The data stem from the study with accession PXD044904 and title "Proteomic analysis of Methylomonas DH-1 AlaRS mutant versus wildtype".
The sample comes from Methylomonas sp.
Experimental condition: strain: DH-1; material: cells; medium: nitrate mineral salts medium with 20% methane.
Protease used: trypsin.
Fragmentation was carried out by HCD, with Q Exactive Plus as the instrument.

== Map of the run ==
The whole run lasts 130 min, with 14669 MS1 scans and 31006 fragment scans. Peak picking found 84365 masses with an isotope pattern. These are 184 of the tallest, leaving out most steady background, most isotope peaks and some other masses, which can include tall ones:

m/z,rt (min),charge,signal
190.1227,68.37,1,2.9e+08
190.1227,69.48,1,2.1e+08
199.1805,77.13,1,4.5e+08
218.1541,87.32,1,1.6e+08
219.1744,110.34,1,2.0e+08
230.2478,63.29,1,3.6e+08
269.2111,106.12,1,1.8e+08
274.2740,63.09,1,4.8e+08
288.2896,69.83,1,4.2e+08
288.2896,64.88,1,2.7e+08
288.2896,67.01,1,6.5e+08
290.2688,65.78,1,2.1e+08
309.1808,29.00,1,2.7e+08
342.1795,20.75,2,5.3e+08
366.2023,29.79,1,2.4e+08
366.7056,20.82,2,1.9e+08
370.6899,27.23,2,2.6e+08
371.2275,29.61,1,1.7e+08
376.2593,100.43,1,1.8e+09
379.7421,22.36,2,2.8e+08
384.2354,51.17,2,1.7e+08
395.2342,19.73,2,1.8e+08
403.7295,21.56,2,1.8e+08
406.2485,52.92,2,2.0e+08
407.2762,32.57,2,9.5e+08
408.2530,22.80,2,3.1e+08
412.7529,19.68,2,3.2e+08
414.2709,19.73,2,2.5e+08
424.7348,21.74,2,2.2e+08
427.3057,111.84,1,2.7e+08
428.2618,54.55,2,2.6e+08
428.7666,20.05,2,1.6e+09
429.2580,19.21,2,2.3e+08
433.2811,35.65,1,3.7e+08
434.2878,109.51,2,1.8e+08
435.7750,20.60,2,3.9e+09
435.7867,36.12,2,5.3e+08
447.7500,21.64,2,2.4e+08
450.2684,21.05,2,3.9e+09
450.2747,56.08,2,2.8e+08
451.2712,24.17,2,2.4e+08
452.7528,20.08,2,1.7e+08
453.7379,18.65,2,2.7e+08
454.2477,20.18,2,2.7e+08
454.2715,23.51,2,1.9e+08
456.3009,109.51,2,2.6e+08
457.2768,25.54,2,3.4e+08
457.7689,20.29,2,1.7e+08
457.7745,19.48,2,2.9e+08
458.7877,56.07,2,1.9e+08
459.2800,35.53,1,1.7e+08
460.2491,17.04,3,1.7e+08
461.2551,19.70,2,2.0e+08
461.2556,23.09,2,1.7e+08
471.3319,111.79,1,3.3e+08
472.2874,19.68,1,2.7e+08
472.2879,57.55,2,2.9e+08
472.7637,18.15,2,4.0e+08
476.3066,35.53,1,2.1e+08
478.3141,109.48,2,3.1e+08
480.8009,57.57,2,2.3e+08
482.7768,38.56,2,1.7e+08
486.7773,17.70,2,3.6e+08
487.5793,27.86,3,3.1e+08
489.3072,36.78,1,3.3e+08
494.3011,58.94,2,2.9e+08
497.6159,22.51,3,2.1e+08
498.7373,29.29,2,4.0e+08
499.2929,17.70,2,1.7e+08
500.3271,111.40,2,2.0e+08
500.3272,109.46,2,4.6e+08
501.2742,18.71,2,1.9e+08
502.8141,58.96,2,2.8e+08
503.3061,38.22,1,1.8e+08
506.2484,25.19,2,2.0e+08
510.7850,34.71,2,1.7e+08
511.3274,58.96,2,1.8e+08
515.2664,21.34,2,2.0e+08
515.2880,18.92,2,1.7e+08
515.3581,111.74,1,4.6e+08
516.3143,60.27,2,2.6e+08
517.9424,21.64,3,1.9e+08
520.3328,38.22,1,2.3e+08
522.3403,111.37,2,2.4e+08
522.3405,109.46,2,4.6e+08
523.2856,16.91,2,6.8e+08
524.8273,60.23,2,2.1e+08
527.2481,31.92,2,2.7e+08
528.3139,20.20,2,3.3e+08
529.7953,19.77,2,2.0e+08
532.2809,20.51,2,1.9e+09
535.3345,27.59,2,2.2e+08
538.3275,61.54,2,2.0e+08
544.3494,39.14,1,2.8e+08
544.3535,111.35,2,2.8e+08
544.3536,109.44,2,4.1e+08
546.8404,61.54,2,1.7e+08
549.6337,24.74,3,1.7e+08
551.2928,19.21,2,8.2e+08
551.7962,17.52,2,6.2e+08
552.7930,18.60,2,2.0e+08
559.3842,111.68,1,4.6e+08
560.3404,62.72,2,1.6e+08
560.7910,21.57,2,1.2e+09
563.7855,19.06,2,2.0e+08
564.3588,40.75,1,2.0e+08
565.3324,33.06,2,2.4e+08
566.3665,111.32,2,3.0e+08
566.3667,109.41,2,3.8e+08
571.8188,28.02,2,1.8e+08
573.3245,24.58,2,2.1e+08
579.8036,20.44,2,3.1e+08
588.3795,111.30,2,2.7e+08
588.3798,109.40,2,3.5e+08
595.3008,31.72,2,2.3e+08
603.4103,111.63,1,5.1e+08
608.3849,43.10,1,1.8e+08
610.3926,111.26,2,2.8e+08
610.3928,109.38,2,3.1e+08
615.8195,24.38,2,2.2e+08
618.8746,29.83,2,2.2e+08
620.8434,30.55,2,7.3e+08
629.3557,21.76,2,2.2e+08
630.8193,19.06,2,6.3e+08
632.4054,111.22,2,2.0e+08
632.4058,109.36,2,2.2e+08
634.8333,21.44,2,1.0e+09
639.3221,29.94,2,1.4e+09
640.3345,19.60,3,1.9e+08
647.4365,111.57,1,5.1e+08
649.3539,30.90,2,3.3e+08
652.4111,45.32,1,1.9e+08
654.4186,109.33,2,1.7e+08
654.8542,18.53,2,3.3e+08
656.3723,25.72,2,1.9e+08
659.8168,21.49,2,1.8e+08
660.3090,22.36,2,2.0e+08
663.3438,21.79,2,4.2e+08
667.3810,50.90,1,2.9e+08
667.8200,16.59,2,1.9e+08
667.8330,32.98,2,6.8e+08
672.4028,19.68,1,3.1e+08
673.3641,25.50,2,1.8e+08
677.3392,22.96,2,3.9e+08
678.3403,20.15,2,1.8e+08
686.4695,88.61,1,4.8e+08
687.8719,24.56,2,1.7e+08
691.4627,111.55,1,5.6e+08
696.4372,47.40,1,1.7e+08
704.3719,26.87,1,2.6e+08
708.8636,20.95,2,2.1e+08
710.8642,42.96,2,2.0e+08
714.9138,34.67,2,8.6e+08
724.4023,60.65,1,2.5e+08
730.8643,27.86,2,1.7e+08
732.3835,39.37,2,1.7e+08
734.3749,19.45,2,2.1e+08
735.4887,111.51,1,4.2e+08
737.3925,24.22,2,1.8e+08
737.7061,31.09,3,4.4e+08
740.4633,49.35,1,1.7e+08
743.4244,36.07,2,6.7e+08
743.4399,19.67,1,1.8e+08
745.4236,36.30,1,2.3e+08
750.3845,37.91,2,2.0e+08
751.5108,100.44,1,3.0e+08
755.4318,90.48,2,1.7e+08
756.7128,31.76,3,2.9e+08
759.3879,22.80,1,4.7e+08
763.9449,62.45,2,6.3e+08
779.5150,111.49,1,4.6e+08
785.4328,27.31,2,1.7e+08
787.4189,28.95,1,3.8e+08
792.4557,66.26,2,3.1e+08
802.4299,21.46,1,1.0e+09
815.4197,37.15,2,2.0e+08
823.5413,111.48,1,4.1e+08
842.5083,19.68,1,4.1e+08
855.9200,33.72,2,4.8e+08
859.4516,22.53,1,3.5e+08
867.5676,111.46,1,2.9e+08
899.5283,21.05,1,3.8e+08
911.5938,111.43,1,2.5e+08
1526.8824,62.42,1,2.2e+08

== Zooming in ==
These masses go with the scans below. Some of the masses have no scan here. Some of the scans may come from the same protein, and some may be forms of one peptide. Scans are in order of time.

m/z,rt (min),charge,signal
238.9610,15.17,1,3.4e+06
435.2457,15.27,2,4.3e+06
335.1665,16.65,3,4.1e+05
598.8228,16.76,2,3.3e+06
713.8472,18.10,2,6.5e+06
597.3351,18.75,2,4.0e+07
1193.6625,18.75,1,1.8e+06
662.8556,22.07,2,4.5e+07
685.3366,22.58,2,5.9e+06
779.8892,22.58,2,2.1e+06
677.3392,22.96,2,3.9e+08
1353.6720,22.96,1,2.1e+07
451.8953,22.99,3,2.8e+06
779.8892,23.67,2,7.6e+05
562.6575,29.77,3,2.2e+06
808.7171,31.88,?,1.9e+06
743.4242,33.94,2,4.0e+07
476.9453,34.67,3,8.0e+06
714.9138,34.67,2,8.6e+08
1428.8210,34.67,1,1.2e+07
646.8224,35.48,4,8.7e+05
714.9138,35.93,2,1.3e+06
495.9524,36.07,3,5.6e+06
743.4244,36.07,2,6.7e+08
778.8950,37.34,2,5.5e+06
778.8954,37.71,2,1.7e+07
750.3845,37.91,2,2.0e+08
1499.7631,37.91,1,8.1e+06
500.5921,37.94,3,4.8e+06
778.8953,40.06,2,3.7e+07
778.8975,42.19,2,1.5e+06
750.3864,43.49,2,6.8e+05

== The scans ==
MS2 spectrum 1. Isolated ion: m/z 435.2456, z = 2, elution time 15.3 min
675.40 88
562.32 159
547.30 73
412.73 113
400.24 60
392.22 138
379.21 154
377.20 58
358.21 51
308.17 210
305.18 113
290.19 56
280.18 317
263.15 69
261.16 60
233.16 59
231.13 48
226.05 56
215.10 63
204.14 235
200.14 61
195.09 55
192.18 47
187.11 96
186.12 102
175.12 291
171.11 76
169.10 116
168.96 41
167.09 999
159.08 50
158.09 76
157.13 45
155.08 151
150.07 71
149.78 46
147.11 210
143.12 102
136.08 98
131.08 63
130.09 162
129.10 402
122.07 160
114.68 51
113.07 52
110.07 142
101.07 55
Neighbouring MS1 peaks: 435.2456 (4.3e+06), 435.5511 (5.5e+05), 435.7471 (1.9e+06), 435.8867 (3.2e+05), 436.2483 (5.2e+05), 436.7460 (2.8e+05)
Rank 1: (+57.02)-HIAVSTGK, moderate or H(+57.02)IAVSTGK, very low
The peaks do not settle the modification site.
Source protein: Methane monooxygenase/ammonia monooxygenase subunit B (A1356_09490, A0A291IPR5, Methylomonas koyamae)
Interpreted peaks, assuming the first: 147.11 y1 | 204.14 y2 | 305.18 y3 | 392.22 y4 | 562.32 y6 | 675.40 y7 | 195.09 b1 | 308.17 b2 | 379.21 b3 | 129.10 y1-H2O | 130.09 y1-NH3 | 186.12 y2-H2O | 187.11 y2-NH3 | 547.30 b5-H2O | 167.09 a1 | 280.18 a2 | 131.08 TG-CO internal | 143.12 AV-CO internal | 159.08 TG internal | 171.11 AV internal | 110.07 imm H

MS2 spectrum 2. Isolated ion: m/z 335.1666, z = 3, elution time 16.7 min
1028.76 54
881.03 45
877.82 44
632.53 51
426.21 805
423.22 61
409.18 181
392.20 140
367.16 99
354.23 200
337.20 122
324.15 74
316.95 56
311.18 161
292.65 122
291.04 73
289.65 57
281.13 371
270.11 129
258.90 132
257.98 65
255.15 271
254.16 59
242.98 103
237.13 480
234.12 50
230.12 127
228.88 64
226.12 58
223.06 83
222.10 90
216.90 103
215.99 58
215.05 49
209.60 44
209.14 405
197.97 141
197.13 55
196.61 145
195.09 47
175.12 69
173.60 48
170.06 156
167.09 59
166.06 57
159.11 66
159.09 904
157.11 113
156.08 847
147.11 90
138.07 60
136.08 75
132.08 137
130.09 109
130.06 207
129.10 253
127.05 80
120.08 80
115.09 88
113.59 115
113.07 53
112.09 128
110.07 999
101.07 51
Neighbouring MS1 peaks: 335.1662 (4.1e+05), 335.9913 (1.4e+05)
Rank 1: RPGDWHVH, very high
Source protein: Methane monooxygenase/ammonia monooxygenase subunit B (A1356_09490, A0A291IPR5, Methylomonas koyamae)
Interpreted peaks: 156.08 y1 | 255.15 y2 | 392.20 y3 | 196.61 y3²⁺ | 289.65 y4²⁺ | 254.16 b2 | 311.18 b3 | 426.21 b4 | 138.07 y1-H2O | 237.13 b2-NH3 | 409.18 b4-NH3 | 270.11 PGD internal | 423.22 WHV internal | 110.07 imm H | 112.09 imm R-NH3 | 159.09 imm W

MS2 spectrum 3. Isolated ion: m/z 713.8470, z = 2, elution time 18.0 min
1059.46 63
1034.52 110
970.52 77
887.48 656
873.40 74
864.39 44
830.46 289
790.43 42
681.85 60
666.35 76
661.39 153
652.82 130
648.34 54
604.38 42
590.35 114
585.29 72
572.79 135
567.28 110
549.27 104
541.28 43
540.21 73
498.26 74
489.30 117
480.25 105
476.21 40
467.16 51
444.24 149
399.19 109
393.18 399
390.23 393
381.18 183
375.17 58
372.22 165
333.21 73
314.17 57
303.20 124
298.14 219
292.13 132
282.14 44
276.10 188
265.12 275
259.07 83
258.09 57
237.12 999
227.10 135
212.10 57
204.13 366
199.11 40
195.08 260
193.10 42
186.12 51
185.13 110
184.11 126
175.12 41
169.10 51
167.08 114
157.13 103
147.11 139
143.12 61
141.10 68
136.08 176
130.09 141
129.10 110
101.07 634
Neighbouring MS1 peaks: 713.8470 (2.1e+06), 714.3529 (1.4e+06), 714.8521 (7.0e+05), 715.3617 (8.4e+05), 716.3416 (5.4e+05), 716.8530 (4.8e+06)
Rank 1: unknown

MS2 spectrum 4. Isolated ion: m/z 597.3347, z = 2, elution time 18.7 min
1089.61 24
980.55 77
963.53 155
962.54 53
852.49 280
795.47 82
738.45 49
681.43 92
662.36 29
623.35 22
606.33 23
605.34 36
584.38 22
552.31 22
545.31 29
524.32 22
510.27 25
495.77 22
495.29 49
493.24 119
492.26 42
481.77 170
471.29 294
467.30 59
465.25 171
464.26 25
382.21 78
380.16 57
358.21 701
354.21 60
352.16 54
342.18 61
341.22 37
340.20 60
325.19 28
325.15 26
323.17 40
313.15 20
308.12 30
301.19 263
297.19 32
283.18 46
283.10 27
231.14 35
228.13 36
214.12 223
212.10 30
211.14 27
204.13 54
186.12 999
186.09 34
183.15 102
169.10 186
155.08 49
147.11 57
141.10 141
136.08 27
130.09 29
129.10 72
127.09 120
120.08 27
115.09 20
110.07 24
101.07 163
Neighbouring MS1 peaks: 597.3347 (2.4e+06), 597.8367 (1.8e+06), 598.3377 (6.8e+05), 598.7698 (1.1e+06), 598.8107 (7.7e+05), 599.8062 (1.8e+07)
Rank 1: NVQGGGPIIGPGK, very high
Source protein: Methane monooxygenase/ammonia monooxygenase subunit B (A1356_09490, A0A291IPR5, Methylomonas koyamae)
Interpreted peaks: 147.11 y1 | 204.13 y2 | 301.19 y3 | 358.21 y4 | 471.29 y5 | 584.38 y6 | 681.43 y7 | 341.22 y7²⁺ | 738.45 y8 | 795.47 y9 | 852.49 y10 | 980.55 y11 | 214.12 b2 | 342.18 b3 | 129.10 y1-H2O | 130.09 y1-NH3 | 283.18 y3-H2O | 340.20 y4-H2O | 963.53 y11-NH3 | 325.15 b3-NH3 | 186.12 a2 | 127.09 GP-CO internal | 155.08 GP internal | 183.15 PI-CO internal | 186.09 QG internal | 211.14 PI internal | 212.10 GGP internal | 228.13 VQ internal | 325.19 GGPI internal | 101.07 imm Q

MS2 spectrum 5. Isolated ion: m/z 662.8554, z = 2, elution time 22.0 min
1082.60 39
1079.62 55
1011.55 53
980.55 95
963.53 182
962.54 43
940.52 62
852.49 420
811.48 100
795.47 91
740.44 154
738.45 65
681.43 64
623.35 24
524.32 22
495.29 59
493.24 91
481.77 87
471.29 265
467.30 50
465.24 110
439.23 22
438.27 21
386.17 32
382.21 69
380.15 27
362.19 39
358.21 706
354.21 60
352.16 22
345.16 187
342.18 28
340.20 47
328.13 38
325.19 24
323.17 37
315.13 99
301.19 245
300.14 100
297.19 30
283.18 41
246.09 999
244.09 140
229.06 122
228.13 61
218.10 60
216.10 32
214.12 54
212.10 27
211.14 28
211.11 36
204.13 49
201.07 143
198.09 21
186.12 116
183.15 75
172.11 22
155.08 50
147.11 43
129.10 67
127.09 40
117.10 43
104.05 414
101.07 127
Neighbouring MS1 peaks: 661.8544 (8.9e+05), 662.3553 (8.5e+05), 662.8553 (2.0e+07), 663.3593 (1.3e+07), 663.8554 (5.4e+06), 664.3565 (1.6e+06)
Relative to scan 4, this peptide measures about 131.04 Da heavier. The peaks in common include that scan's y3, y4, y5, y7, y8, y9, y10 and y11. Moved by the same mass: scan 4's b2 to 345.16 (b3 here).
Rank 1: MNVQGGGPIIGPGK, very high
Source protein: Methane monooxygenase/ammonia monooxygenase subunit B (A1356_09490, A0A291IPR5, Methylomonas koyamae)
Interpreted peaks: 147.11 y1 | 204.13 y2 | 301.19 y3 | 358.21 y4 | 471.29 y5 | 681.43 y7 | 738.45 y8 | 795.47 y9 | 852.49 y10 | 980.55 y11 | 1079.62 y12 | 246.09 b2 | 345.16 b3 | 129.10 y1-H2O | 186.12 y2-H2O | 283.18 y3-H2O | 340.20 y4-H2O | 963.53 y11-NH3 | 229.06 b2-NH3 | 328.13 b3-NH3 | 218.10 a2 | 127.09 GP-CO internal | 155.08 GP internal | 183.15 PI-CO internal | 211.14 PI internal | 212.10 GGP internal | 214.12 NV internal | 228.13 VQ internal | 325.19 GGPI internal | 342.18 NVQ internal | 101.07 imm Q | 104.05 imm M

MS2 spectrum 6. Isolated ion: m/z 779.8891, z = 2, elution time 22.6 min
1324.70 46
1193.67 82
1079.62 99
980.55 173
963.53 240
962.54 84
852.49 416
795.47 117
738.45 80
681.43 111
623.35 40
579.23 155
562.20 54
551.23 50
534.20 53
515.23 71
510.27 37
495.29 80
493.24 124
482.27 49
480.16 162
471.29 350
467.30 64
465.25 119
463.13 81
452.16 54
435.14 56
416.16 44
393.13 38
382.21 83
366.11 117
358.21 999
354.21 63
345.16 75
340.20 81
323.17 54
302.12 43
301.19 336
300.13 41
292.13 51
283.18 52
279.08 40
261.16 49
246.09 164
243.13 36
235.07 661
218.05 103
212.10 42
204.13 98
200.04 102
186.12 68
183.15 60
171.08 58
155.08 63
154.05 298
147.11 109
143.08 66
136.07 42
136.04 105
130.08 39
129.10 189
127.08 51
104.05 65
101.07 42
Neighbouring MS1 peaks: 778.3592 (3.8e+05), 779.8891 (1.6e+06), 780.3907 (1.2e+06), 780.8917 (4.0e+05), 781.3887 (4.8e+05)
Against scan 5, this peptide measures about 234.07 Da heavier. Shared peaks include scan 5's y4, y5, y7, y8, y9, y10, y11 and y12. Moved by the same mass: that scan's b2 to 480.16 (b4 here), b3 to 579.23 (b5 here).
Rank 1: SM(+15.99)MNVQGGGPIIGPGK, very high
Source protein: Methane monooxygenase/ammonia monooxygenase subunit B (A1356_09490, A0A291IPR5, Methylomonas koyamae)
Interpreted peaks: 147.11 y1 | 204.13 y2 | 301.19 y3 | 358.21 y4 | 471.29 y5 | 681.43 y7 | 738.45 y8 | 795.47 y9 | 852.49 y10 | 980.55 y11 | 1079.62 y12 | 1193.67 y13 | 1324.70 y14 | 235.07 b2 | 366.11 b3 | 480.16 b4 | 579.23 b5 | 130.08 y1-NH3 | 186.12 y2-H2O | 283.18 y3-H2O | 340.20 y4-H2O | 963.53 y11-NH3 | 171.08 b2-CH4SO | 302.12 b3-CH4SO | 416.16 b4-CH4SO | 463.13 b4-NH3 | 515.23 b5-CH4SO | 562.20 b5-NH3 | 452.16 a4 | 551.23 a5 | 155.08 GP internal | 212.10 GGP internal | 246.09 MN internal | 279.08 M(+15.99)M internal | 345.16 MNV internal | 393.13 M(+15.99)MN internal | 101.07 imm Q | 104.05 imm M

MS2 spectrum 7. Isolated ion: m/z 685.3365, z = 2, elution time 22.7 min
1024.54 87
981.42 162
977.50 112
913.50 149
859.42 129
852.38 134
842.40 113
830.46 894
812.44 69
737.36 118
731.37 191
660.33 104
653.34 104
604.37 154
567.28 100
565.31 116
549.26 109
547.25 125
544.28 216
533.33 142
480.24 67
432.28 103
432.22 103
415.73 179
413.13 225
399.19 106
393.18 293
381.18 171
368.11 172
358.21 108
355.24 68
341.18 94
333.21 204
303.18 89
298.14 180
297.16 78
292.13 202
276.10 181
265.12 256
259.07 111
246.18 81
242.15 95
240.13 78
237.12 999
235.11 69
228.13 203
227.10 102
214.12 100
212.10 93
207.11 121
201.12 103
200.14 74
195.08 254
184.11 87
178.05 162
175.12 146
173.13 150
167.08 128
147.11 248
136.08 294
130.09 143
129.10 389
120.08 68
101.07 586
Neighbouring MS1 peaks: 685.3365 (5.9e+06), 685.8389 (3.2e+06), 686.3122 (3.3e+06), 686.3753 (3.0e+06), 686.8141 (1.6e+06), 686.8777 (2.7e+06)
Rank 1: TYQM(+15.99)PEATVSVK, very high
Source protein: Methane monooxygenase/ammonia monooxygenase subunit B (A1356_09490, A0A291IPR5, Methylomonas koyamae)
Interpreted peaks: 147.11 y1 | 246.18 y2 | 333.21 y3 | 432.28 y4 | 533.33 y5 | 604.37 y6 | 830.46 y8 | 415.73 y8²⁺ | 977.50 y9 | 265.12 b2 | 393.18 b3 | 129.10 y1-H2O | 130.09 y1-NH3 | 913.50 y9-CH4SO | 480.24 y9-H2O²⁺ | 544.28 y10-H2O²⁺ | 237.12 a2 | 653.34 precursor-CH4SO²⁺ | 173.13 TV-CO internal | 201.12 TV internal | 227.10 PE internal | 276.10 QM(+15.99) internal | 298.14 PEA internal | 399.19 PEAT internal | 101.07 imm Q | 136.08 imm Y
Probably mixed in: AYGVEDGDAATFR, 2+, precursor 686.31. Ions: 175.12 y1 | 235.11 b2 | 292.13 b3 | 565.31 y5 | 737.36 y7 | 852.38 y8 | 981.42 y9

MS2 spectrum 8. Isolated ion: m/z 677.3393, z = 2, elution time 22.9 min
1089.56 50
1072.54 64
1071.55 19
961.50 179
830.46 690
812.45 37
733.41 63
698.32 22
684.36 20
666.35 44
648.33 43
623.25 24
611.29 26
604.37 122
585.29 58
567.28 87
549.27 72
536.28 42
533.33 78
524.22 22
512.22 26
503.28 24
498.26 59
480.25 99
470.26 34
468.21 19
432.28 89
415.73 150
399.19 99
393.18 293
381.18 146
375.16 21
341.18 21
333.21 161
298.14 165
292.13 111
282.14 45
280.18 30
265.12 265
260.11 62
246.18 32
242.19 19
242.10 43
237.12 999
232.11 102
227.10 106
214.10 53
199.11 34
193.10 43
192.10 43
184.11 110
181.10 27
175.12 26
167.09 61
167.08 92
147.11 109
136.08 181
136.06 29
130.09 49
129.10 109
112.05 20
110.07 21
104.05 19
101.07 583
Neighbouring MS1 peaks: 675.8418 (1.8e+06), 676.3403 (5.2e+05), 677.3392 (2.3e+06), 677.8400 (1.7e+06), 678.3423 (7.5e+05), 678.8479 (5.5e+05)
Relative to scan 7, this peptide measures about 15.99 Da lighter. Recurring here: scan 7's y1, y2, y3, y4, y5, y6, y8 and y8²⁺. Shifted by that mass: scan 7's y9 to 961.50.
Rank 1: TYQMPEATVSVK, very high
Source protein: Methane monooxygenase/ammonia monooxygenase subunit B (A1356_09490, A0A291IPR5, Methylomonas koyamae)
Interpreted peaks: 147.11 y1 | 246.18 y2 | 333.21 y3 | 432.28 y4 | 533.33 y5 | 604.37 y6 | 733.41 y7 | 830.46 y8 | 415.73 y8²⁺ | 961.50 y9 | 1089.56 y10 | 265.12 b2 | 393.18 b3 | 524.22 b4 | 129.10 y1-H2O | 130.09 y1-NH3 | 812.45 y8-H2O | 1071.55 y10-H2O | 1072.54 y10-NH3 | 536.28 y10-H2O²⁺ | 375.16 b3-H2O | 237.12 a2 | 199.11 PE-CO internal | 227.10 PE internal | 232.11 QM-CO internal | 260.11 QM internal | 292.13 YQ internal | 298.14 PEA internal | 399.19 PEAT internal | 498.26 PEATV internal | 585.29 PEATVS internal | 101.07 imm Q | 104.05 imm M | 136.08 imm Y

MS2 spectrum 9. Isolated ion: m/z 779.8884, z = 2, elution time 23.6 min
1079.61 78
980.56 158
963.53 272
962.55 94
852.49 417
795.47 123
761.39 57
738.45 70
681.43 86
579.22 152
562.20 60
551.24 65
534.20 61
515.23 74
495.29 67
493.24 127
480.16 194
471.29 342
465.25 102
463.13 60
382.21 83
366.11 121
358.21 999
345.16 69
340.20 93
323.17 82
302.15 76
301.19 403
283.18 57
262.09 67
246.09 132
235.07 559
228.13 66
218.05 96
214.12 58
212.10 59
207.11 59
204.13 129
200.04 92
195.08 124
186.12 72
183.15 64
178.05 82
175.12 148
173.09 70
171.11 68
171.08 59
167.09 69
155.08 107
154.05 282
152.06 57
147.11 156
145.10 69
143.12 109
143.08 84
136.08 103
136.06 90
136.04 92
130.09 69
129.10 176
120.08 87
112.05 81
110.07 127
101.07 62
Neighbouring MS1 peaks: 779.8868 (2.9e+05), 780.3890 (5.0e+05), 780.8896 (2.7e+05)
The same precursor as scan 6. Recurring here: that scan's y3, y4, y5, y7, y8, y9, y10 and y11.
Rank 1: SM(+15.99)MNVQGGGPIIGPGK, very high
Source protein: Methane monooxygenase/ammonia monooxygenase subunit B (A1356_09490, A0A291IPR5, Methylomonas koyamae)
Interpreted peaks: 147.11 y1 | 204.13 y2 | 301.19 y3 | 358.21 y4 | 471.29 y5 | 681.43 y7 | 738.45 y8 | 795.47 y9 | 852.49 y10 | 980.56 y11 | 235.07 b2 | 366.11 b3 | 480.16 b4 | 579.22 b5 | 129.10 y1-H2O | 130.09 y1-NH3 | 186.12 y2-H2O | 283.18 y3-H2O | 340.20 y4-H2O | 963.53 y11-NH3 | 171.08 b2-CH4SO | 463.13 b4-NH3 | 515.23 b5-CH4SO | 562.20 b5-NH3 | 143.12 IG-CO internal | 155.08 GP internal | 171.11 IG internal | 212.10 GGP internal | 214.12 NV internal | 228.13 VQ internal | 246.09 MN internal | 345.16 MNV internal | 101.07 imm Q

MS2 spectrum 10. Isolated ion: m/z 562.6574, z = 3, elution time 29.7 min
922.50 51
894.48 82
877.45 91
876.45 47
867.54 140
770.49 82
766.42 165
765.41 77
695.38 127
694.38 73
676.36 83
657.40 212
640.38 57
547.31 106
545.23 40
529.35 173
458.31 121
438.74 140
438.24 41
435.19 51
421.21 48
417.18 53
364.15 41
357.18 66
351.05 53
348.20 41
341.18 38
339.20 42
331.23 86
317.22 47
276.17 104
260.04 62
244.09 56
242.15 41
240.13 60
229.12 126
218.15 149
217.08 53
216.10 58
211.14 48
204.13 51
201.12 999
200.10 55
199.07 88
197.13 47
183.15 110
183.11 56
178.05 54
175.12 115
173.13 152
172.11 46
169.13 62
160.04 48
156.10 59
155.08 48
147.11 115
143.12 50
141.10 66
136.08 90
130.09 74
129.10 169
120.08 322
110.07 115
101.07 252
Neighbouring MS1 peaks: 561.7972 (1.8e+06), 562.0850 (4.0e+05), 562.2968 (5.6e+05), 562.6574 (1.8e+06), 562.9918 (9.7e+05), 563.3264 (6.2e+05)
Rank 1: EKYPVTTPLQAGLLR, very high
Source protein: Methane monooxygenase/ammonia monooxygenase subunit B (A1356_09490, A0A291IPR5, Methylomonas koyamae)
Interpreted peaks: 175.12 y1 | 458.31 y4 | 529.35 y5 | 657.40 y6 | 770.49 y7 | 867.54 y8 | 421.21 b3 | 640.38 y6-NH3 | 240.13 b2-H2O | 101.07 imm Q | 136.08 imm Y

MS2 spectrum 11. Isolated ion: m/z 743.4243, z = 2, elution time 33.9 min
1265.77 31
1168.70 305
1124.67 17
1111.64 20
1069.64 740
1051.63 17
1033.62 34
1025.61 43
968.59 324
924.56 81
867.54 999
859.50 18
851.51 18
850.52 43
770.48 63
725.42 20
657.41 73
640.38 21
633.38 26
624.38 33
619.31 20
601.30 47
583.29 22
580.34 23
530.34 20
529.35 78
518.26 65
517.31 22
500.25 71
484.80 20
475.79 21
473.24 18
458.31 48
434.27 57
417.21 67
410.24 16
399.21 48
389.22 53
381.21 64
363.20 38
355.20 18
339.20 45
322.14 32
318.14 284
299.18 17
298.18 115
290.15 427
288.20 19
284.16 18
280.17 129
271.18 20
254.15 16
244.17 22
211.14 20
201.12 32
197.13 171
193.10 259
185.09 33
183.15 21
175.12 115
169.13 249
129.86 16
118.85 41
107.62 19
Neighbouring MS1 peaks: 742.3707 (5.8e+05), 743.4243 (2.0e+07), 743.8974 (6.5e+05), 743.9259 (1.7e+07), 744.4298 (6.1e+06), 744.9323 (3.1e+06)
Relative to scan 10, the neutral mass is about 200.12 Da lighter. Shared peaks include that scan's y1, y4, y5, y6, y7 and y8.
Rank 1: (+57.02)-YPVTTPLQAGLLR, high
Source protein: Methane monooxygenase/ammonia monooxygenase subunit B (A1356_09490, A0A291IPR5, Methylomonas koyamae)
Interpreted peaks: 175.12 y1 | 288.20 y2 | 458.31 y4 | 529.35 y5 | 657.41 y6 | 770.48 y7 | 867.54 y8 | 434.27 y8²⁺ | 968.59 y9 | 484.80 y9²⁺ | 1069.64 y10 | 1168.70 y11 | 1265.77 y12 | 633.38 y12²⁺ | 318.14 b2 | 417.21 b3 | 518.26 b4 | 619.31 b5 | 271.18 y2-NH3 | 640.38 y6-NH3 | 850.52 y8-NH3 | 475.79 y9-H2O²⁺ | 1051.63 y10-H2O | 624.38 y12-H2O²⁺ | 399.21 b3-H2O | 500.25 b4-H2O | 601.30 b5-H2O | 193.10 a1 | 290.15 a2 | 389.22 a3 | 169.13 PV-CO internal | 183.15 PL-CO internal | 197.13 PV internal | 201.12 VT internal | 211.14 PL internal | 280.17 PVT-H2O internal | 298.18 PVT internal | 339.20 PLQ internal | 410.24 PLQA internal | 580.34 PLQAGL internal

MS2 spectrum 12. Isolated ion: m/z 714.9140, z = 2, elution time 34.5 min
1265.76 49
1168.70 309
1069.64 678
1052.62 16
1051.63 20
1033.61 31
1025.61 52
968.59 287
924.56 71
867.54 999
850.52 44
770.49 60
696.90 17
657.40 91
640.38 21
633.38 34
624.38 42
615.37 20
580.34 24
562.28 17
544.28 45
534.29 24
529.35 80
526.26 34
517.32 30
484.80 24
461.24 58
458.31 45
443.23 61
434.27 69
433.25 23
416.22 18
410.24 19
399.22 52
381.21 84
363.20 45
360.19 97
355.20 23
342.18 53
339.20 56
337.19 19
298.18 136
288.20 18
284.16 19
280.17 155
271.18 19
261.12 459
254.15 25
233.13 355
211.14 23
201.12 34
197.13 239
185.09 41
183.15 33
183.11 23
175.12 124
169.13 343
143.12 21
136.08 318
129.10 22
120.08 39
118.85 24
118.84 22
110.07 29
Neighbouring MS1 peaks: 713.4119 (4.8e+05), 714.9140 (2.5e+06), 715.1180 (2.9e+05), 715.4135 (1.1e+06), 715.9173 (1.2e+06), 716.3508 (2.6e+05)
Relative to scan 11, this peptide measures about 57.02 Da lighter. The peaks in common include that scan's y8, y8²⁺, y9, y9²⁺, y10, y11, y12 and y12²⁺. Shifted by that mass: that scan's b2 to 261.12, b3 to 360.19, b4 to 461.24, b5 to 562.28.
Rank 1: YPVTTPLQAGLLR, very high
Source protein: Methane monooxygenase/ammonia monooxygenase subunit B (A1356_09490, A0A291IPR5, Methylomonas koyamae)
Interpreted peaks: 175.12 y1 | 288.20 y2 | 458.31 y4 | 529.35 y5 | 657.40 y6 | 770.49 y7 | 867.54 y8 | 434.27 y8²⁺ | 968.59 y9 | 484.80 y9²⁺ | 1069.64 y10 | 1168.70 y11 | 1265.76 y12 | 633.38 y12²⁺ | 261.12 b2 | 360.19 b3 | 461.24 b4 | 562.28 b5 | 271.18 y2-NH3 | 640.38 y6-NH3 | 850.52 y8-NH3 | 1051.63 y10-H2O | 1052.62 y10-NH3 | 624.38 y12-H2O²⁺ | 342.18 b3-H2O | 443.23 b4-H2O | 544.28 b5-H2O | 233.13 a2 | 433.25 a4 | 534.29 a5 | 169.13 PV-CO internal | 183.11 VT-H2O internal | 183.15 PL-CO internal | 197.13 PV internal | 201.12 VT internal | 211.14 PL internal | 280.17 PVT-H2O internal | 298.18 PVT internal | 339.20 PLQ internal | 399.22 PVTT internal | 410.24 PLQA internal | 580.34 PLQAGL internal | 136.08 imm Y

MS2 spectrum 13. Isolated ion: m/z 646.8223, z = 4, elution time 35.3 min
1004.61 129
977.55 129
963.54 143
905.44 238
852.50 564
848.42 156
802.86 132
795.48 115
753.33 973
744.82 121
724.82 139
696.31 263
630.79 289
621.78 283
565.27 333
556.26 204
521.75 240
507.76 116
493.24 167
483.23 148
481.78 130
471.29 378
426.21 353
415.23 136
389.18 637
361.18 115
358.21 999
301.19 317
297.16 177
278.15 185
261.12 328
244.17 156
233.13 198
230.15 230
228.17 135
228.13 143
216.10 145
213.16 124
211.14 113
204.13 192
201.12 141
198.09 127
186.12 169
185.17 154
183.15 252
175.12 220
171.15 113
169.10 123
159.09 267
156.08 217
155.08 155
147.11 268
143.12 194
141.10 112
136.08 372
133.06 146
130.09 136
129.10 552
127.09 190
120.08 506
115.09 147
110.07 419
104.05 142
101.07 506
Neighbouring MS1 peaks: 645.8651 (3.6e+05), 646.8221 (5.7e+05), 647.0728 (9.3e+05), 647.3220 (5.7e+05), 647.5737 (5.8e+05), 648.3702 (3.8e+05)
Rank 1: RPGDWHVH(+57.02)SMMNVQGGGPIIGPGK, very low or RPGDWH(+57.02)VHSMMNVQGGGPIIGPGK, very low or (+57.02)-RPGDWHVHSMMNVQGGGPIIGPGK, very low
The peaks do not settle the modification site.
Source protein: Methane monooxygenase/ammonia monooxygenase subunit B (A1356_09490, A0A291IPR5, Methylomonas koyamae), if the peptide is right
Interpreted peaks, assuming the first: 147.11 y1 | 204.13 y2 | 301.19 y3 | 358.21 y4 | 471.29 y5 | 795.48 y9 | 852.50 y10 | 426.21 b4 | 848.42 b7 | 521.75 b8²⁺ | 565.27 b9²⁺ | 630.79 b10²⁺ | 696.31 b11²⁺ | 753.33 b12²⁺ | 802.86 b13²⁺ | 129.10 y1-H2O | 130.09 y1-NH3 | 186.12 y2-H2O | 556.26 b9-H2O²⁺ | 621.78 b10-H2O²⁺ | 744.82 b12-NH3²⁺ | 127.09 PG-CO internal | 155.08 PG internal | 183.15 PI-CO internal | 211.14 PI internal | 228.13 VQ internal | 101.07 imm Q | 104.05 imm M | 110.07 imm H | 159.09 imm W

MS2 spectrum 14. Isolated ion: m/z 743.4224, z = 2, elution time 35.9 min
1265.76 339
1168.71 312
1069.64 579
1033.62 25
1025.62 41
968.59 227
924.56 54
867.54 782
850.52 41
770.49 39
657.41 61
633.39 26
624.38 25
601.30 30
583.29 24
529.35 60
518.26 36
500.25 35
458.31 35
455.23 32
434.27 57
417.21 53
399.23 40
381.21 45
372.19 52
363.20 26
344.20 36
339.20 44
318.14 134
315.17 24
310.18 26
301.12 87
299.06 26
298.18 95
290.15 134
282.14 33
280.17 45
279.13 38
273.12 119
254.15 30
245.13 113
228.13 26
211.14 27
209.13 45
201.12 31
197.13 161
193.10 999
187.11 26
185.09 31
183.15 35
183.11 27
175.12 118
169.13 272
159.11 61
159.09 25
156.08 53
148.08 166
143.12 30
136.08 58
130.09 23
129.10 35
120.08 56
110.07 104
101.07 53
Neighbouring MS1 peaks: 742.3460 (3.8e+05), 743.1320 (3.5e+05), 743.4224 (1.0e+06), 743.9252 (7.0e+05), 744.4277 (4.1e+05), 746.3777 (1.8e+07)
The same precursor as scan 11, but 2 min later. Recurring here: that scan's y7, y8, y8²⁺, y9, y10, y11, y12 and y12²⁺.
Rank 1: (+57.02)-YPVTTPLQAGLLR, moderate
Source protein: Methane monooxygenase/ammonia monooxygenase subunit B (A1356_09490, A0A291IPR5, Methylomonas koyamae), if the peptide is right
Interpreted peaks: 175.12 y1 | 458.31 y4 | 529.35 y5 | 657.41 y6 | 770.49 y7 | 867.54 y8 | 434.27 y8²⁺ | 968.59 y9 | 1069.64 y10 | 1168.71 y11 | 1265.76 y12 | 633.39 y12²⁺ | 318.14 b2 | 417.21 b3 | 518.26 b4 | 850.52 y8-NH3 | 624.38 y12-H2O²⁺ | 500.25 b4-H2O | 601.30 b5-H2O | 193.10 a1 | 290.15 a2 | 169.13 PV-CO internal | 183.11 VT-H2O internal | 183.15 PL-CO internal | 197.13 PV internal | 201.12 VT internal | 211.14 PL internal | 280.17 PVT-H2O internal | 298.18 PVT internal | 339.20 PLQ internal | 399.23 PVTT internal | 101.07 imm Q | 136.08 imm Y

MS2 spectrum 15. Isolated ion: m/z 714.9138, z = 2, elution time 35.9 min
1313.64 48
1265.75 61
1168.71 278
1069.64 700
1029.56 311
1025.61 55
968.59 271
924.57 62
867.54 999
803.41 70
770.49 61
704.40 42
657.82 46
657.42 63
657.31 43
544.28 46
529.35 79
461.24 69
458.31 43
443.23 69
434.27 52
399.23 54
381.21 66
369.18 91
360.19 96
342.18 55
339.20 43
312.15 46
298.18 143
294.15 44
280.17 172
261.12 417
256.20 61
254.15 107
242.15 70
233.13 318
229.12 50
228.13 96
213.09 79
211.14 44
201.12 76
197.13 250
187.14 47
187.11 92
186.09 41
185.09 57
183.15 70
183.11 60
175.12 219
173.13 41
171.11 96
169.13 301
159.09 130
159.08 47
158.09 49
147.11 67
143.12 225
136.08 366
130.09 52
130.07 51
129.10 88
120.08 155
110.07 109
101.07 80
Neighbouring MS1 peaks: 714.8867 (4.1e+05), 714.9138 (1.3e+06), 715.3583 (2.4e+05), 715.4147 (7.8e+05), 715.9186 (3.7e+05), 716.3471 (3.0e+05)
Same precursor as scan 12. Recurring here: that scan's y5, y7, y8, y8²⁺, y9, y10, y11 and y12.
Rank 1: YPVTTPLQAGLLR, very high
Source protein: Methane monooxygenase/ammonia monooxygenase subunit B (A1356_09490, A0A291IPR5, Methylomonas koyamae)
Interpreted peaks: 175.12 y1 | 458.31 y4 | 529.35 y5 | 770.49 y7 | 867.54 y8 | 434.27 y8²⁺ | 968.59 y9 | 1069.64 y10 | 1168.71 y11 | 1265.75 y12 | 261.12 b2 | 360.19 b3 | 461.24 b4 | 158.09 y1-NH3 | 342.18 b3-H2O | 443.23 b4-H2O | 544.28 b5-H2O | 233.13 a2 | 143.12 GL-CO internal | 169.13 PV-CO internal | 171.11 GL internal | 173.13 VT-CO internal | 183.11 VT-H2O internal | 183.15 PL-CO internal | 197.13 PV internal | 201.12 VT internal | 211.14 PL internal | 242.15 LQ internal | 280.17 PVT-H2O internal | 298.18 PVT internal | 339.20 PLQ internal | 399.23 PVTT internal | 101.07 imm Q | 136.08 imm Y

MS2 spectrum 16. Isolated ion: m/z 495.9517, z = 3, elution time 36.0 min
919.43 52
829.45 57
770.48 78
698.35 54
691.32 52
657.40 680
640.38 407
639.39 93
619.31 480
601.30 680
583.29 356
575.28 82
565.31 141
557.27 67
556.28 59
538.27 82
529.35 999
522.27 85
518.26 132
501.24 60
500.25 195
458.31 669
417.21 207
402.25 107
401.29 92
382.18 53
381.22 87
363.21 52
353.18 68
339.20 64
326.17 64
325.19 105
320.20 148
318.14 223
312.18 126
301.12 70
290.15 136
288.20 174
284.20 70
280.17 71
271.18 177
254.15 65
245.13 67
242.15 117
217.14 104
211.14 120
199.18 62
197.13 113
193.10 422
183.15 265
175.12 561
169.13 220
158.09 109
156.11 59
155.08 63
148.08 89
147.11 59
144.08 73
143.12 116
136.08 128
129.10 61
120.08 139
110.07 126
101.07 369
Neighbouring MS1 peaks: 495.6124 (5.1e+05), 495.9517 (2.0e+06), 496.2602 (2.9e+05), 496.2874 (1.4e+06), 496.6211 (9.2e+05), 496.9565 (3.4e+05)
Same neutral mass as scan 11, at another charge, but 2 min later. Recurring here: scan 11's b4, b5, y1, y2, y4, y5, y6 and y7.
Rank 1: (+57.02)-YPVTTPLQAGLLR, moderate
Source protein: Methane monooxygenase/ammonia monooxygenase subunit B (A1356_09490, A0A291IPR5, Methylomonas koyamae), if the peptide is right
Interpreted peaks: 175.12 y1 | 288.20 y2 | 401.29 y3 | 458.31 y4 | 529.35 y5 | 657.40 y6 | 770.48 y7 | 318.14 b2 | 417.21 b3 | 518.26 b4 | 619.31 b5 | 829.45 b7 | 158.09 y1-NH3 | 271.18 y2-NH3 | 640.38 y6-NH3 | 500.25 b4-H2O | 601.30 b5-H2O | 698.35 b6-H2O | 193.10 a1 | 290.15 a2 | 169.13 PV-CO internal | 183.15 PL-CO internal | 197.13 PV internal | 211.14 PL internal | 242.15 LQ internal | 284.20 GLL internal | 339.20 PLQ internal | 101.07 imm Q | 136.08 imm Y

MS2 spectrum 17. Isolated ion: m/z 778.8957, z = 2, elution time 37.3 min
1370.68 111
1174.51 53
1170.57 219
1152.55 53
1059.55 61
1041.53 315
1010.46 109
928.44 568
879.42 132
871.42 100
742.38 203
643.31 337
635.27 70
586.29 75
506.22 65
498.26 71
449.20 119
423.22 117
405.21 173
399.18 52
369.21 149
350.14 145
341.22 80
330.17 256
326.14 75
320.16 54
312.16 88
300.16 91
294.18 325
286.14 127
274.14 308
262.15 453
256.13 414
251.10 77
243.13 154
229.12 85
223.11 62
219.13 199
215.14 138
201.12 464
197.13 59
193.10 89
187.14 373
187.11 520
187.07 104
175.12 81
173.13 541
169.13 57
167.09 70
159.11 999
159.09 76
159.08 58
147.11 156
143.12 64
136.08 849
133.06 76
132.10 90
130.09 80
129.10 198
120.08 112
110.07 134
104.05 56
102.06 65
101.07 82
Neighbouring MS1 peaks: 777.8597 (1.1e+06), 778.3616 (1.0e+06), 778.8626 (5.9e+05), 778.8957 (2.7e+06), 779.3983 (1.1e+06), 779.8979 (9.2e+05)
Rank 1: unidentified

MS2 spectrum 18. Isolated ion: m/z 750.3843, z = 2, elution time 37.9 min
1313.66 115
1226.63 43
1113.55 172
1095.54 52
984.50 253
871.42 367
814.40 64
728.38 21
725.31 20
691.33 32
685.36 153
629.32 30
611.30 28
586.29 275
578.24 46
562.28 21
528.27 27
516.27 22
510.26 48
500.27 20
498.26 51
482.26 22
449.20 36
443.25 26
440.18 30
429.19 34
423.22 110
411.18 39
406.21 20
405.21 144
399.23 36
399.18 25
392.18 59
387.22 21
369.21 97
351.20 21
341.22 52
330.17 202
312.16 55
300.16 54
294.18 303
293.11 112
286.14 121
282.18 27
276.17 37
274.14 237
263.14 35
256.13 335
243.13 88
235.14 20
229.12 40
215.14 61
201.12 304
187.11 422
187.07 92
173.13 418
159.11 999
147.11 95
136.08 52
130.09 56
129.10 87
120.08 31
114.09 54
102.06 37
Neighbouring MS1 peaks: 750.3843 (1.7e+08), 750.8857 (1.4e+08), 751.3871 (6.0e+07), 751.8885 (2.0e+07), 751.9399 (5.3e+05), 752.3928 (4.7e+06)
Rank 1: SVSLELGEVYEFK, very high
Source protein: Methane monooxygenase/ammonia monooxygenase subunit B (A1356_09490, A0A291IPR5, Methylomonas koyamae)
Interpreted peaks: 147.11 y1 | 294.18 y2 | 423.22 y3 | 586.29 y4 | 685.36 y5 | 814.40 y6 | 871.42 y7 | 984.50 y8 | 1113.55 y9 | 1226.63 y10 | 1313.66 y11 | 187.11 b2 | 274.14 b3 | 387.22 b4 | 516.27 b5 | 129.10 y1-H2O | 130.09 y1-NH3 | 276.17 y2-H2O | 405.21 y3-H2O | 1095.54 y9-H2O | 256.13 b3-H2O | 369.21 b4-H2O | 498.26 b5-H2O | 159.11 a2 | 173.13 SL-CO internal | 187.07 GE internal | 201.12 SL internal | 215.14 LE-CO internal | 229.12 EV internal | 235.14 VY-CO internal | 243.13 LE internal | 263.14 VY internal | 286.14 GEV internal | 293.11 YE internal | 300.16 ELG internal | 312.16 SLE-H2O internal | 330.17 SLE internal | 392.18 EVY internal | 440.18 YEF internal | 443.25 SLEL internal | 449.20 GEVY internal | 102.06 imm E | 120.08 imm F | 136.08 imm Y

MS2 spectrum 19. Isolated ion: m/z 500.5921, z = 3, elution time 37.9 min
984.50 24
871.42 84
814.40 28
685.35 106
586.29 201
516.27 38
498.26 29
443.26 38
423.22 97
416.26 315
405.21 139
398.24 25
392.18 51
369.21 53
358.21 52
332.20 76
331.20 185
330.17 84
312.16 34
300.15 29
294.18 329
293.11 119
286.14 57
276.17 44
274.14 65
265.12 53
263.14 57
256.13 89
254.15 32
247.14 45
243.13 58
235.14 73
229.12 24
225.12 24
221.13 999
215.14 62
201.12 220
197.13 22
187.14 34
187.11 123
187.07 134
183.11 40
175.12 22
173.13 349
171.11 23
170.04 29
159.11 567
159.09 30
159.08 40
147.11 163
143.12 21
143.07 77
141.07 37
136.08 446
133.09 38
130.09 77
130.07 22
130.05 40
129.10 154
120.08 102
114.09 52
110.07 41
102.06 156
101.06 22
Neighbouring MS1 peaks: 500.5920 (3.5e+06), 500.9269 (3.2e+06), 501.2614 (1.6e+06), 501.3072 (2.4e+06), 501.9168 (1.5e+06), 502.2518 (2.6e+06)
Same neutral mass as scan 18, at another charge and at about the same time. Shared peaks include scan 18's y1, y2, y3, y4, y5, y6, y7 and y8.
Rank 1: SVSLELGEVYEFK, very high
Source protein: Methane monooxygenase/ammonia monooxygenase subunit B (A1356_09490, A0A291IPR5, Methylomonas koyamae)
Interpreted peaks: 147.11 y1 | 294.18 y2 | 423.22 y3 | 586.29 y4 | 685.35 y5 | 814.40 y6 | 871.42 y7 | 984.50 y8 | 187.11 b2 | 274.14 b3 | 516.27 b5 | 129.10 y1-H2O | 130.09 y1-NH3 | 276.17 y2-H2O | 405.21 y3-H2O | 256.13 b3-H2O | 369.21 b4-H2O | 498.26 b5-H2O | 159.11 a2 | 143.12 LG-CO internal | 159.08 GE-CO internal | 171.11 LG internal | 173.13 SL-CO internal | 183.11 SL-H2O internal | 187.07 GE internal | 201.12 SL internal | 215.14 LE-CO internal | 225.12 LE-H2O internal | 229.12 EV internal | 235.14 VY-CO internal | 243.13 LE internal | 263.14 VY internal | 265.12 YE-CO internal | 286.14 GEV internal | 293.11 YE internal | 300.15 ELG internal | 312.16 SLE-H2O internal | 330.17 SLE internal | 392.18 EVY internal | 102.06 imm E | 120.08 imm F | 136.08 imm Y

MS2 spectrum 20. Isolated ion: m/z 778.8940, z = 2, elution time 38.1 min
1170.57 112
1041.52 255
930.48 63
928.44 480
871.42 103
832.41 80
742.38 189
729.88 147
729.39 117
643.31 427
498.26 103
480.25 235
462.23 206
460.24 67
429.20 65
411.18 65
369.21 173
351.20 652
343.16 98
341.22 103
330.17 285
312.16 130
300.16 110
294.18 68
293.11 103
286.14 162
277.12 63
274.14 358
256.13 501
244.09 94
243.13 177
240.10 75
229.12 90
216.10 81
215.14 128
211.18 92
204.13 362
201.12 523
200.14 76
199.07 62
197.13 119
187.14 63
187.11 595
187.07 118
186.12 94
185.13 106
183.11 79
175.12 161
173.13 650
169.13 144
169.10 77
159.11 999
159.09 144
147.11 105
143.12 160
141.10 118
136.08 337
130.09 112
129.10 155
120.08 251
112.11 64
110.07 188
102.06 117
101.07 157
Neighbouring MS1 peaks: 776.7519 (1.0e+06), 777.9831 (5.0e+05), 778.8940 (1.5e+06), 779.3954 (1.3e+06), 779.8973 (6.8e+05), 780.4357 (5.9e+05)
Against scan 19, this peptide measures about 57.02 Da heavier. Shared peaks include that scan's b2, b3, y1 and y2. Moved by the same mass: scan 19's y3 to 480.25, y4 to 643.31, y5 to 742.38, y6 to 871.42, y7 to 928.44.
Rank 1: SVSLELGEVYE(+57.02)FK, moderate
Source protein: Methane monooxygenase/ammonia monooxygenase subunit B (A1356_09490, A0A291IPR5, Methylomonas koyamae), if the peptide is right
Interpreted peaks: 147.11 y1 | 294.18 y2 | 480.25 y3 | 643.31 y4 | 742.38 y5 | 871.42 y6 | 928.44 y7 | 1041.52 y8 | 1170.57 y9 | 187.11 b2 | 274.14 b3 | 129.10 y1-H2O | 130.09 y1-NH3 | 462.23 y3-H2O | 169.10 b2-H2O | 256.13 b3-H2O | 369.21 b4-H2O | 498.26 b5-H2O | 159.11 a2 | 173.13 SL-CO internal | 183.11 SL-H2O internal | 187.07 GE internal | 201.12 SL internal | 215.14 LE-CO internal | 229.12 EV internal | 243.13 LE internal | 286.14 GEV internal | 300.16 ELG internal | 312.16 SLE-H2O internal | 330.17 SLE internal | 429.20 ELGE internal | 102.06 imm E | 120.08 imm F | 136.08 imm Y

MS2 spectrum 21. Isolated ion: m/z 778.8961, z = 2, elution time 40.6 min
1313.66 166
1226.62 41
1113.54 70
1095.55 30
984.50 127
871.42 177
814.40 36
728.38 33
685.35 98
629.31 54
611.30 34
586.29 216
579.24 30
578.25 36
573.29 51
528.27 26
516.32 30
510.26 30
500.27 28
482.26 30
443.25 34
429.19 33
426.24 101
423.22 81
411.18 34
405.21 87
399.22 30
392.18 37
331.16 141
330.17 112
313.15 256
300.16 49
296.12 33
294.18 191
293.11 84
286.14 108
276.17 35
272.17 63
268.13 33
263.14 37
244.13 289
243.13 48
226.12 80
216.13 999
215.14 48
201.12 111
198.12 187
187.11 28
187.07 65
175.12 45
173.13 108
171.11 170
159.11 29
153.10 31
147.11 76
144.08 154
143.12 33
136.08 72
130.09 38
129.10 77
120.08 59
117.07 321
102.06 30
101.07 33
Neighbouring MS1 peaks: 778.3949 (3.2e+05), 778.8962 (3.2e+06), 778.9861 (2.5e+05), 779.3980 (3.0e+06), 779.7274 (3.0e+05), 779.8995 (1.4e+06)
Against scan 19, this peptide measures about 57.02 Da heavier. Shared peaks include scan 19's y1, y2, y3, y4, y5, y6, y7 and y8. Moved by the same mass: scan 19's b2 to 244.13, b3 to 331.16, b5 to 573.29.
Rank 1: (+57.02)-SVSLELGEVYEFK, moderate
Source protein: Methane monooxygenase/ammonia monooxygenase subunit B (A1356_09490, A0A291IPR5, Methylomonas koyamae), if the peptide is right
Interpreted peaks: 147.11 y1 | 294.18 y2 | 423.22 y3 | 586.29 y4 | 685.35 y5 | 814.40 y6 | 871.42 y7 | 984.50 y8 | 1113.54 y9 | 1313.66 y11 | 244.13 b2 | 331.16 b3 | 573.29 b5 | 129.10 y1-H2O | 130.09 y1-NH3 | 276.17 y2-H2O | 405.21 y3-H2O | 1095.55 y9-H2O | 226.12 b2-H2O | 313.15 b3-H2O | 426.24 b4-H2O | 117.07 a1 | 216.13 a2 | 143.12 LG-CO internal | 159.11 VS-CO internal | 171.11 LG internal | 173.13 SL-CO internal | 187.07 GE internal | 187.11 VS internal | 201.12 SL internal | 215.14 LE-CO internal | 243.13 LE internal | 263.14 VY internal | 268.13 GEV-H2O internal | 286.14 GEV internal | 293.11 YE internal | 300.16 ELG internal | 330.17 SLE internal | 392.18 EVY internal | 399.22 LGEV internal | 443.25 SLEL internal | 102.06 imm E | 120.08 imm F | 136.08 imm Y

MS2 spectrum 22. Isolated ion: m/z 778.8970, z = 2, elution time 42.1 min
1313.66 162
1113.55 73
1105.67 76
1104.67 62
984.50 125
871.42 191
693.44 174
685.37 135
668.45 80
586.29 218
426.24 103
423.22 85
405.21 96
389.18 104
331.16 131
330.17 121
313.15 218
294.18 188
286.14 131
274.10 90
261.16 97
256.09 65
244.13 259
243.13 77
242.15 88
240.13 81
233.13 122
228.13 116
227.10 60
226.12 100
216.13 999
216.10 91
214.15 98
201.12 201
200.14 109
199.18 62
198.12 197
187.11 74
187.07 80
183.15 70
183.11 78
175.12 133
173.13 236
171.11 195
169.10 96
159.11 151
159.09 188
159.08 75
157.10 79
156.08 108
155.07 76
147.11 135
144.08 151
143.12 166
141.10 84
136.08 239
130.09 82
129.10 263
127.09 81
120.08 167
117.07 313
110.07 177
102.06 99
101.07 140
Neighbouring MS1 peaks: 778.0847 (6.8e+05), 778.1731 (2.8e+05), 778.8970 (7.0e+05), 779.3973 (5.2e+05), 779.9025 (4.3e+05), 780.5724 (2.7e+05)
Compared with scan 19, the neutral mass is about 57.02 Da heavier. Recurring here: scan 19's y1, y2, y3, y4, y7 and y8. Moved by the same mass: scan 19's b2 to 244.13, b3 to 331.16.
Rank 1: (+57.02)-SVSLELGEVYEFK, moderate
Source protein: Methane monooxygenase/ammonia monooxygenase subunit B (A1356_09490, A0A291IPR5, Methylomonas koyamae), if the peptide is right
Interpreted peaks: 147.11 y1 | 294.18 y2 | 423.22 y3 | 586.29 y4 | 871.42 y7 | 984.50 y8 | 1113.55 y9 | 1313.66 y11 | 244.13 b2 | 331.16 b3 | 129.10 y1-H2O | 130.09 y1-NH3 | 405.21 y3-H2O | 226.12 b2-H2O | 313.15 b3-H2O | 426.24 b4-H2O | 117.07 a1 | 216.13 a2 | 143.12 LG-CO internal | 159.08 GE-CO internal | 159.11 VS-CO internal | 169.10 VS-H2O internal | 171.11 LG internal | 173.13 SL-CO internal | 183.11 SL-H2O internal | 187.07 GE internal | 187.11 VS internal | 201.12 SL internal | 243.13 LE internal | 286.14 GEV internal | 330.17 SLE internal | 102.06 imm E | 120.08 imm F | 136.08 imm Y

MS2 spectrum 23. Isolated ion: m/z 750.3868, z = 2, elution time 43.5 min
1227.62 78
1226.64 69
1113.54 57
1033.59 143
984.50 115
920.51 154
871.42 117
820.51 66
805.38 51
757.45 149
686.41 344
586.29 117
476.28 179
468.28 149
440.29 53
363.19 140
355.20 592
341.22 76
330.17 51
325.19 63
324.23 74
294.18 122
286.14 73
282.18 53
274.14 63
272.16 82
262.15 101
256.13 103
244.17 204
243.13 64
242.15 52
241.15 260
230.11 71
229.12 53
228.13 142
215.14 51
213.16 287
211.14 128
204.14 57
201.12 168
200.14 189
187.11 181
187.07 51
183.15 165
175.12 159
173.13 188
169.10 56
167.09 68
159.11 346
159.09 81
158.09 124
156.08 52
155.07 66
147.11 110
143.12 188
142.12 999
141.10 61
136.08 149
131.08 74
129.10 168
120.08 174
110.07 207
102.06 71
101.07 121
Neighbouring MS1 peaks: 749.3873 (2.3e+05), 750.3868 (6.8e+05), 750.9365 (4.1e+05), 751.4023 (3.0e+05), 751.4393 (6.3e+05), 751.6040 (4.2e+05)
Same neutral mass as scan 19, at another charge, but 6 min later. The peaks in common include that scan's b2, b3, y1, y2, y4, y7 and y8.
Rank 1: SVSLELGEVYEFK, very high
Source protein: Methane monooxygenase/ammonia monooxygenase subunit B (A1356_09490, A0A291IPR5, Methylomonas koyamae)
Interpreted peaks: 147.11 y1 | 294.18 y2 | 586.29 y4 | 871.42 y7 | 984.50 y8 | 1226.64 y10 | 187.11 b2 | 274.14 b3 | 129.10 y1-H2O | 169.10 b2-H2O | 256.13 b3-H2O | 159.11 a2 | 102.06 imm E | 120.08 imm F | 136.08 imm Y

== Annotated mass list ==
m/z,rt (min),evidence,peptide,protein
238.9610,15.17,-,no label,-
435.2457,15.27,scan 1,(+57.02)-HIAVSTGK (site uncertain),Methane monooxygenase/ammonia monooxygenase subunit B (A0A291IPR5)
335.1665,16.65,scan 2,RPGDWHVH,Methane monooxygenase/ammonia monooxygenase subunit B (A0A291IPR5)
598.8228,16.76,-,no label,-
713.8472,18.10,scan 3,no label,-
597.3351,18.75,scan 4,NVQGGGPIIGPGK,Methane monooxygenase/ammonia monooxygenase subunit B (A0A291IPR5)
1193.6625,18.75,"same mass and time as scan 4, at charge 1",NVQGGGPIIGPGK,Methane monooxygenase/ammonia monooxygenase subunit B (A0A291IPR5)
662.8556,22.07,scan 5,MNVQGGGPIIGPGK,Methane monooxygenase/ammonia monooxygenase subunit B (A0A291IPR5)
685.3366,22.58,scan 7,TYQM(+15.99)PEATVSVK,Methane monooxygenase/ammonia monooxygenase subunit B (A0A291IPR5)
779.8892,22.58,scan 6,SM(+15.99)MNVQGGGPIIGPGK,Methane monooxygenase/ammonia monooxygenase subunit B (A0A291IPR5)
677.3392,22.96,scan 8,TYQMPEATVSVK,Methane monooxygenase/ammonia monooxygenase subunit B (A0A291IPR5)
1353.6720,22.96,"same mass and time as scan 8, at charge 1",TYQMPEATVSVK,Methane monooxygenase/ammonia monooxygenase subunit B (A0A291IPR5)
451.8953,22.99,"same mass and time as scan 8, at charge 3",TYQMPEATVSVK,Methane monooxygenase/ammonia monooxygenase subunit B (A0A291IPR5)
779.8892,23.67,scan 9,SM(+15.99)MNVQGGGPIIGPGK,Methane monooxygenase/ammonia monooxygenase subunit B (A0A291IPR5)
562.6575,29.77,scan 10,EKYPVTTPLQAGLLR,Methane monooxygenase/ammonia monooxygenase subunit B (A0A291IPR5)
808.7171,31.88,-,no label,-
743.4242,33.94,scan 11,(+57.02)-YPVTTPLQAGLLR,Methane monooxygenase/ammonia monooxygenase subunit B (A0A291IPR5)
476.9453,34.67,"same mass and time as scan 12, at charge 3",YPVTTPLQAGLLR,Methane monooxygenase/ammonia monooxygenase subunit B (A0A291IPR5)
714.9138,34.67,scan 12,YPVTTPLQAGLLR,Methane monooxygenase/ammonia monooxygenase subunit B (A0A291IPR5)
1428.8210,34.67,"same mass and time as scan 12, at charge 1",YPVTTPLQAGLLR,Methane monooxygenase/ammonia monooxygenase subunit B (A0A291IPR5)
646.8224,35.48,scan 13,RPGDWHVH(+57.02)SMMNVQGGGPIIGPGK (only a guess),"Methane monooxygenase/ammonia monooxygenase subunit B (A0A291IPR5), if the peptide is right"
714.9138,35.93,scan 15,YPVTTPLQAGLLR,Methane monooxygenase/ammonia monooxygenase subunit B (A0A291IPR5)
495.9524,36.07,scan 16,(+57.02)-YPVTTPLQAGLLR (uncertain),"Methane monooxygenase/ammonia monooxygenase subunit B (A0A291IPR5), if the peptide is right"
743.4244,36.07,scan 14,(+57.02)-YPVTTPLQAGLLR (uncertain),"Methane monooxygenase/ammonia monooxygenase subunit B (A0A291IPR5), if the peptide is right"
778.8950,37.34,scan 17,no label,-
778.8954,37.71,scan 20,SVSLELGEVYE(+57.02)FK (uncertain),"Methane monooxygenase/ammonia monooxygenase subunit B (A0A291IPR5), if the peptide is right"
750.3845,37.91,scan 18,SVSLELGEVYEFK,Methane monooxygenase/ammonia monooxygenase subunit B (A0A291IPR5)
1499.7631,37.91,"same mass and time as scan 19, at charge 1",SVSLELGEVYEFK,Methane monooxygenase/ammonia monooxygenase subunit B (A0A291IPR5)
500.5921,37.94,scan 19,SVSLELGEVYEFK,Methane monooxygenase/ammonia monooxygenase subunit B (A0A291IPR5)
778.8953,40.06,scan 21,(+57.02)-SVSLELGEVYEFK (uncertain),"Methane monooxygenase/ammonia monooxygenase subunit B (A0A291IPR5), if the peptide is right"
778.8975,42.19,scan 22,(+57.02)-SVSLELGEVYEFK (uncertain),"Methane monooxygenase/ammonia monooxygenase subunit B (A0A291IPR5), if the peptide is right"
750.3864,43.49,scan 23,SVSLELGEVYEFK,Methane monooxygenase/ammonia monooxygenase subunit B (A0A291IPR5)

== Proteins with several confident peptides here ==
- Scans 1, 2, 4, 5, 6, 7, 8, 9, 10, 11, 12, 15, 18, 19 and 23: 9 peptides of Methane monooxygenase/ammonia monooxygenase subunit B (A1356_09490, A0A291IPR5, Methylomonas koyamae). These scans cover residues 113-125, 132-155, 216-223, 256-270 and 274-285 of its 414 residues. Scans 13, 14, 16, 20, 21 and 22 may belong here too.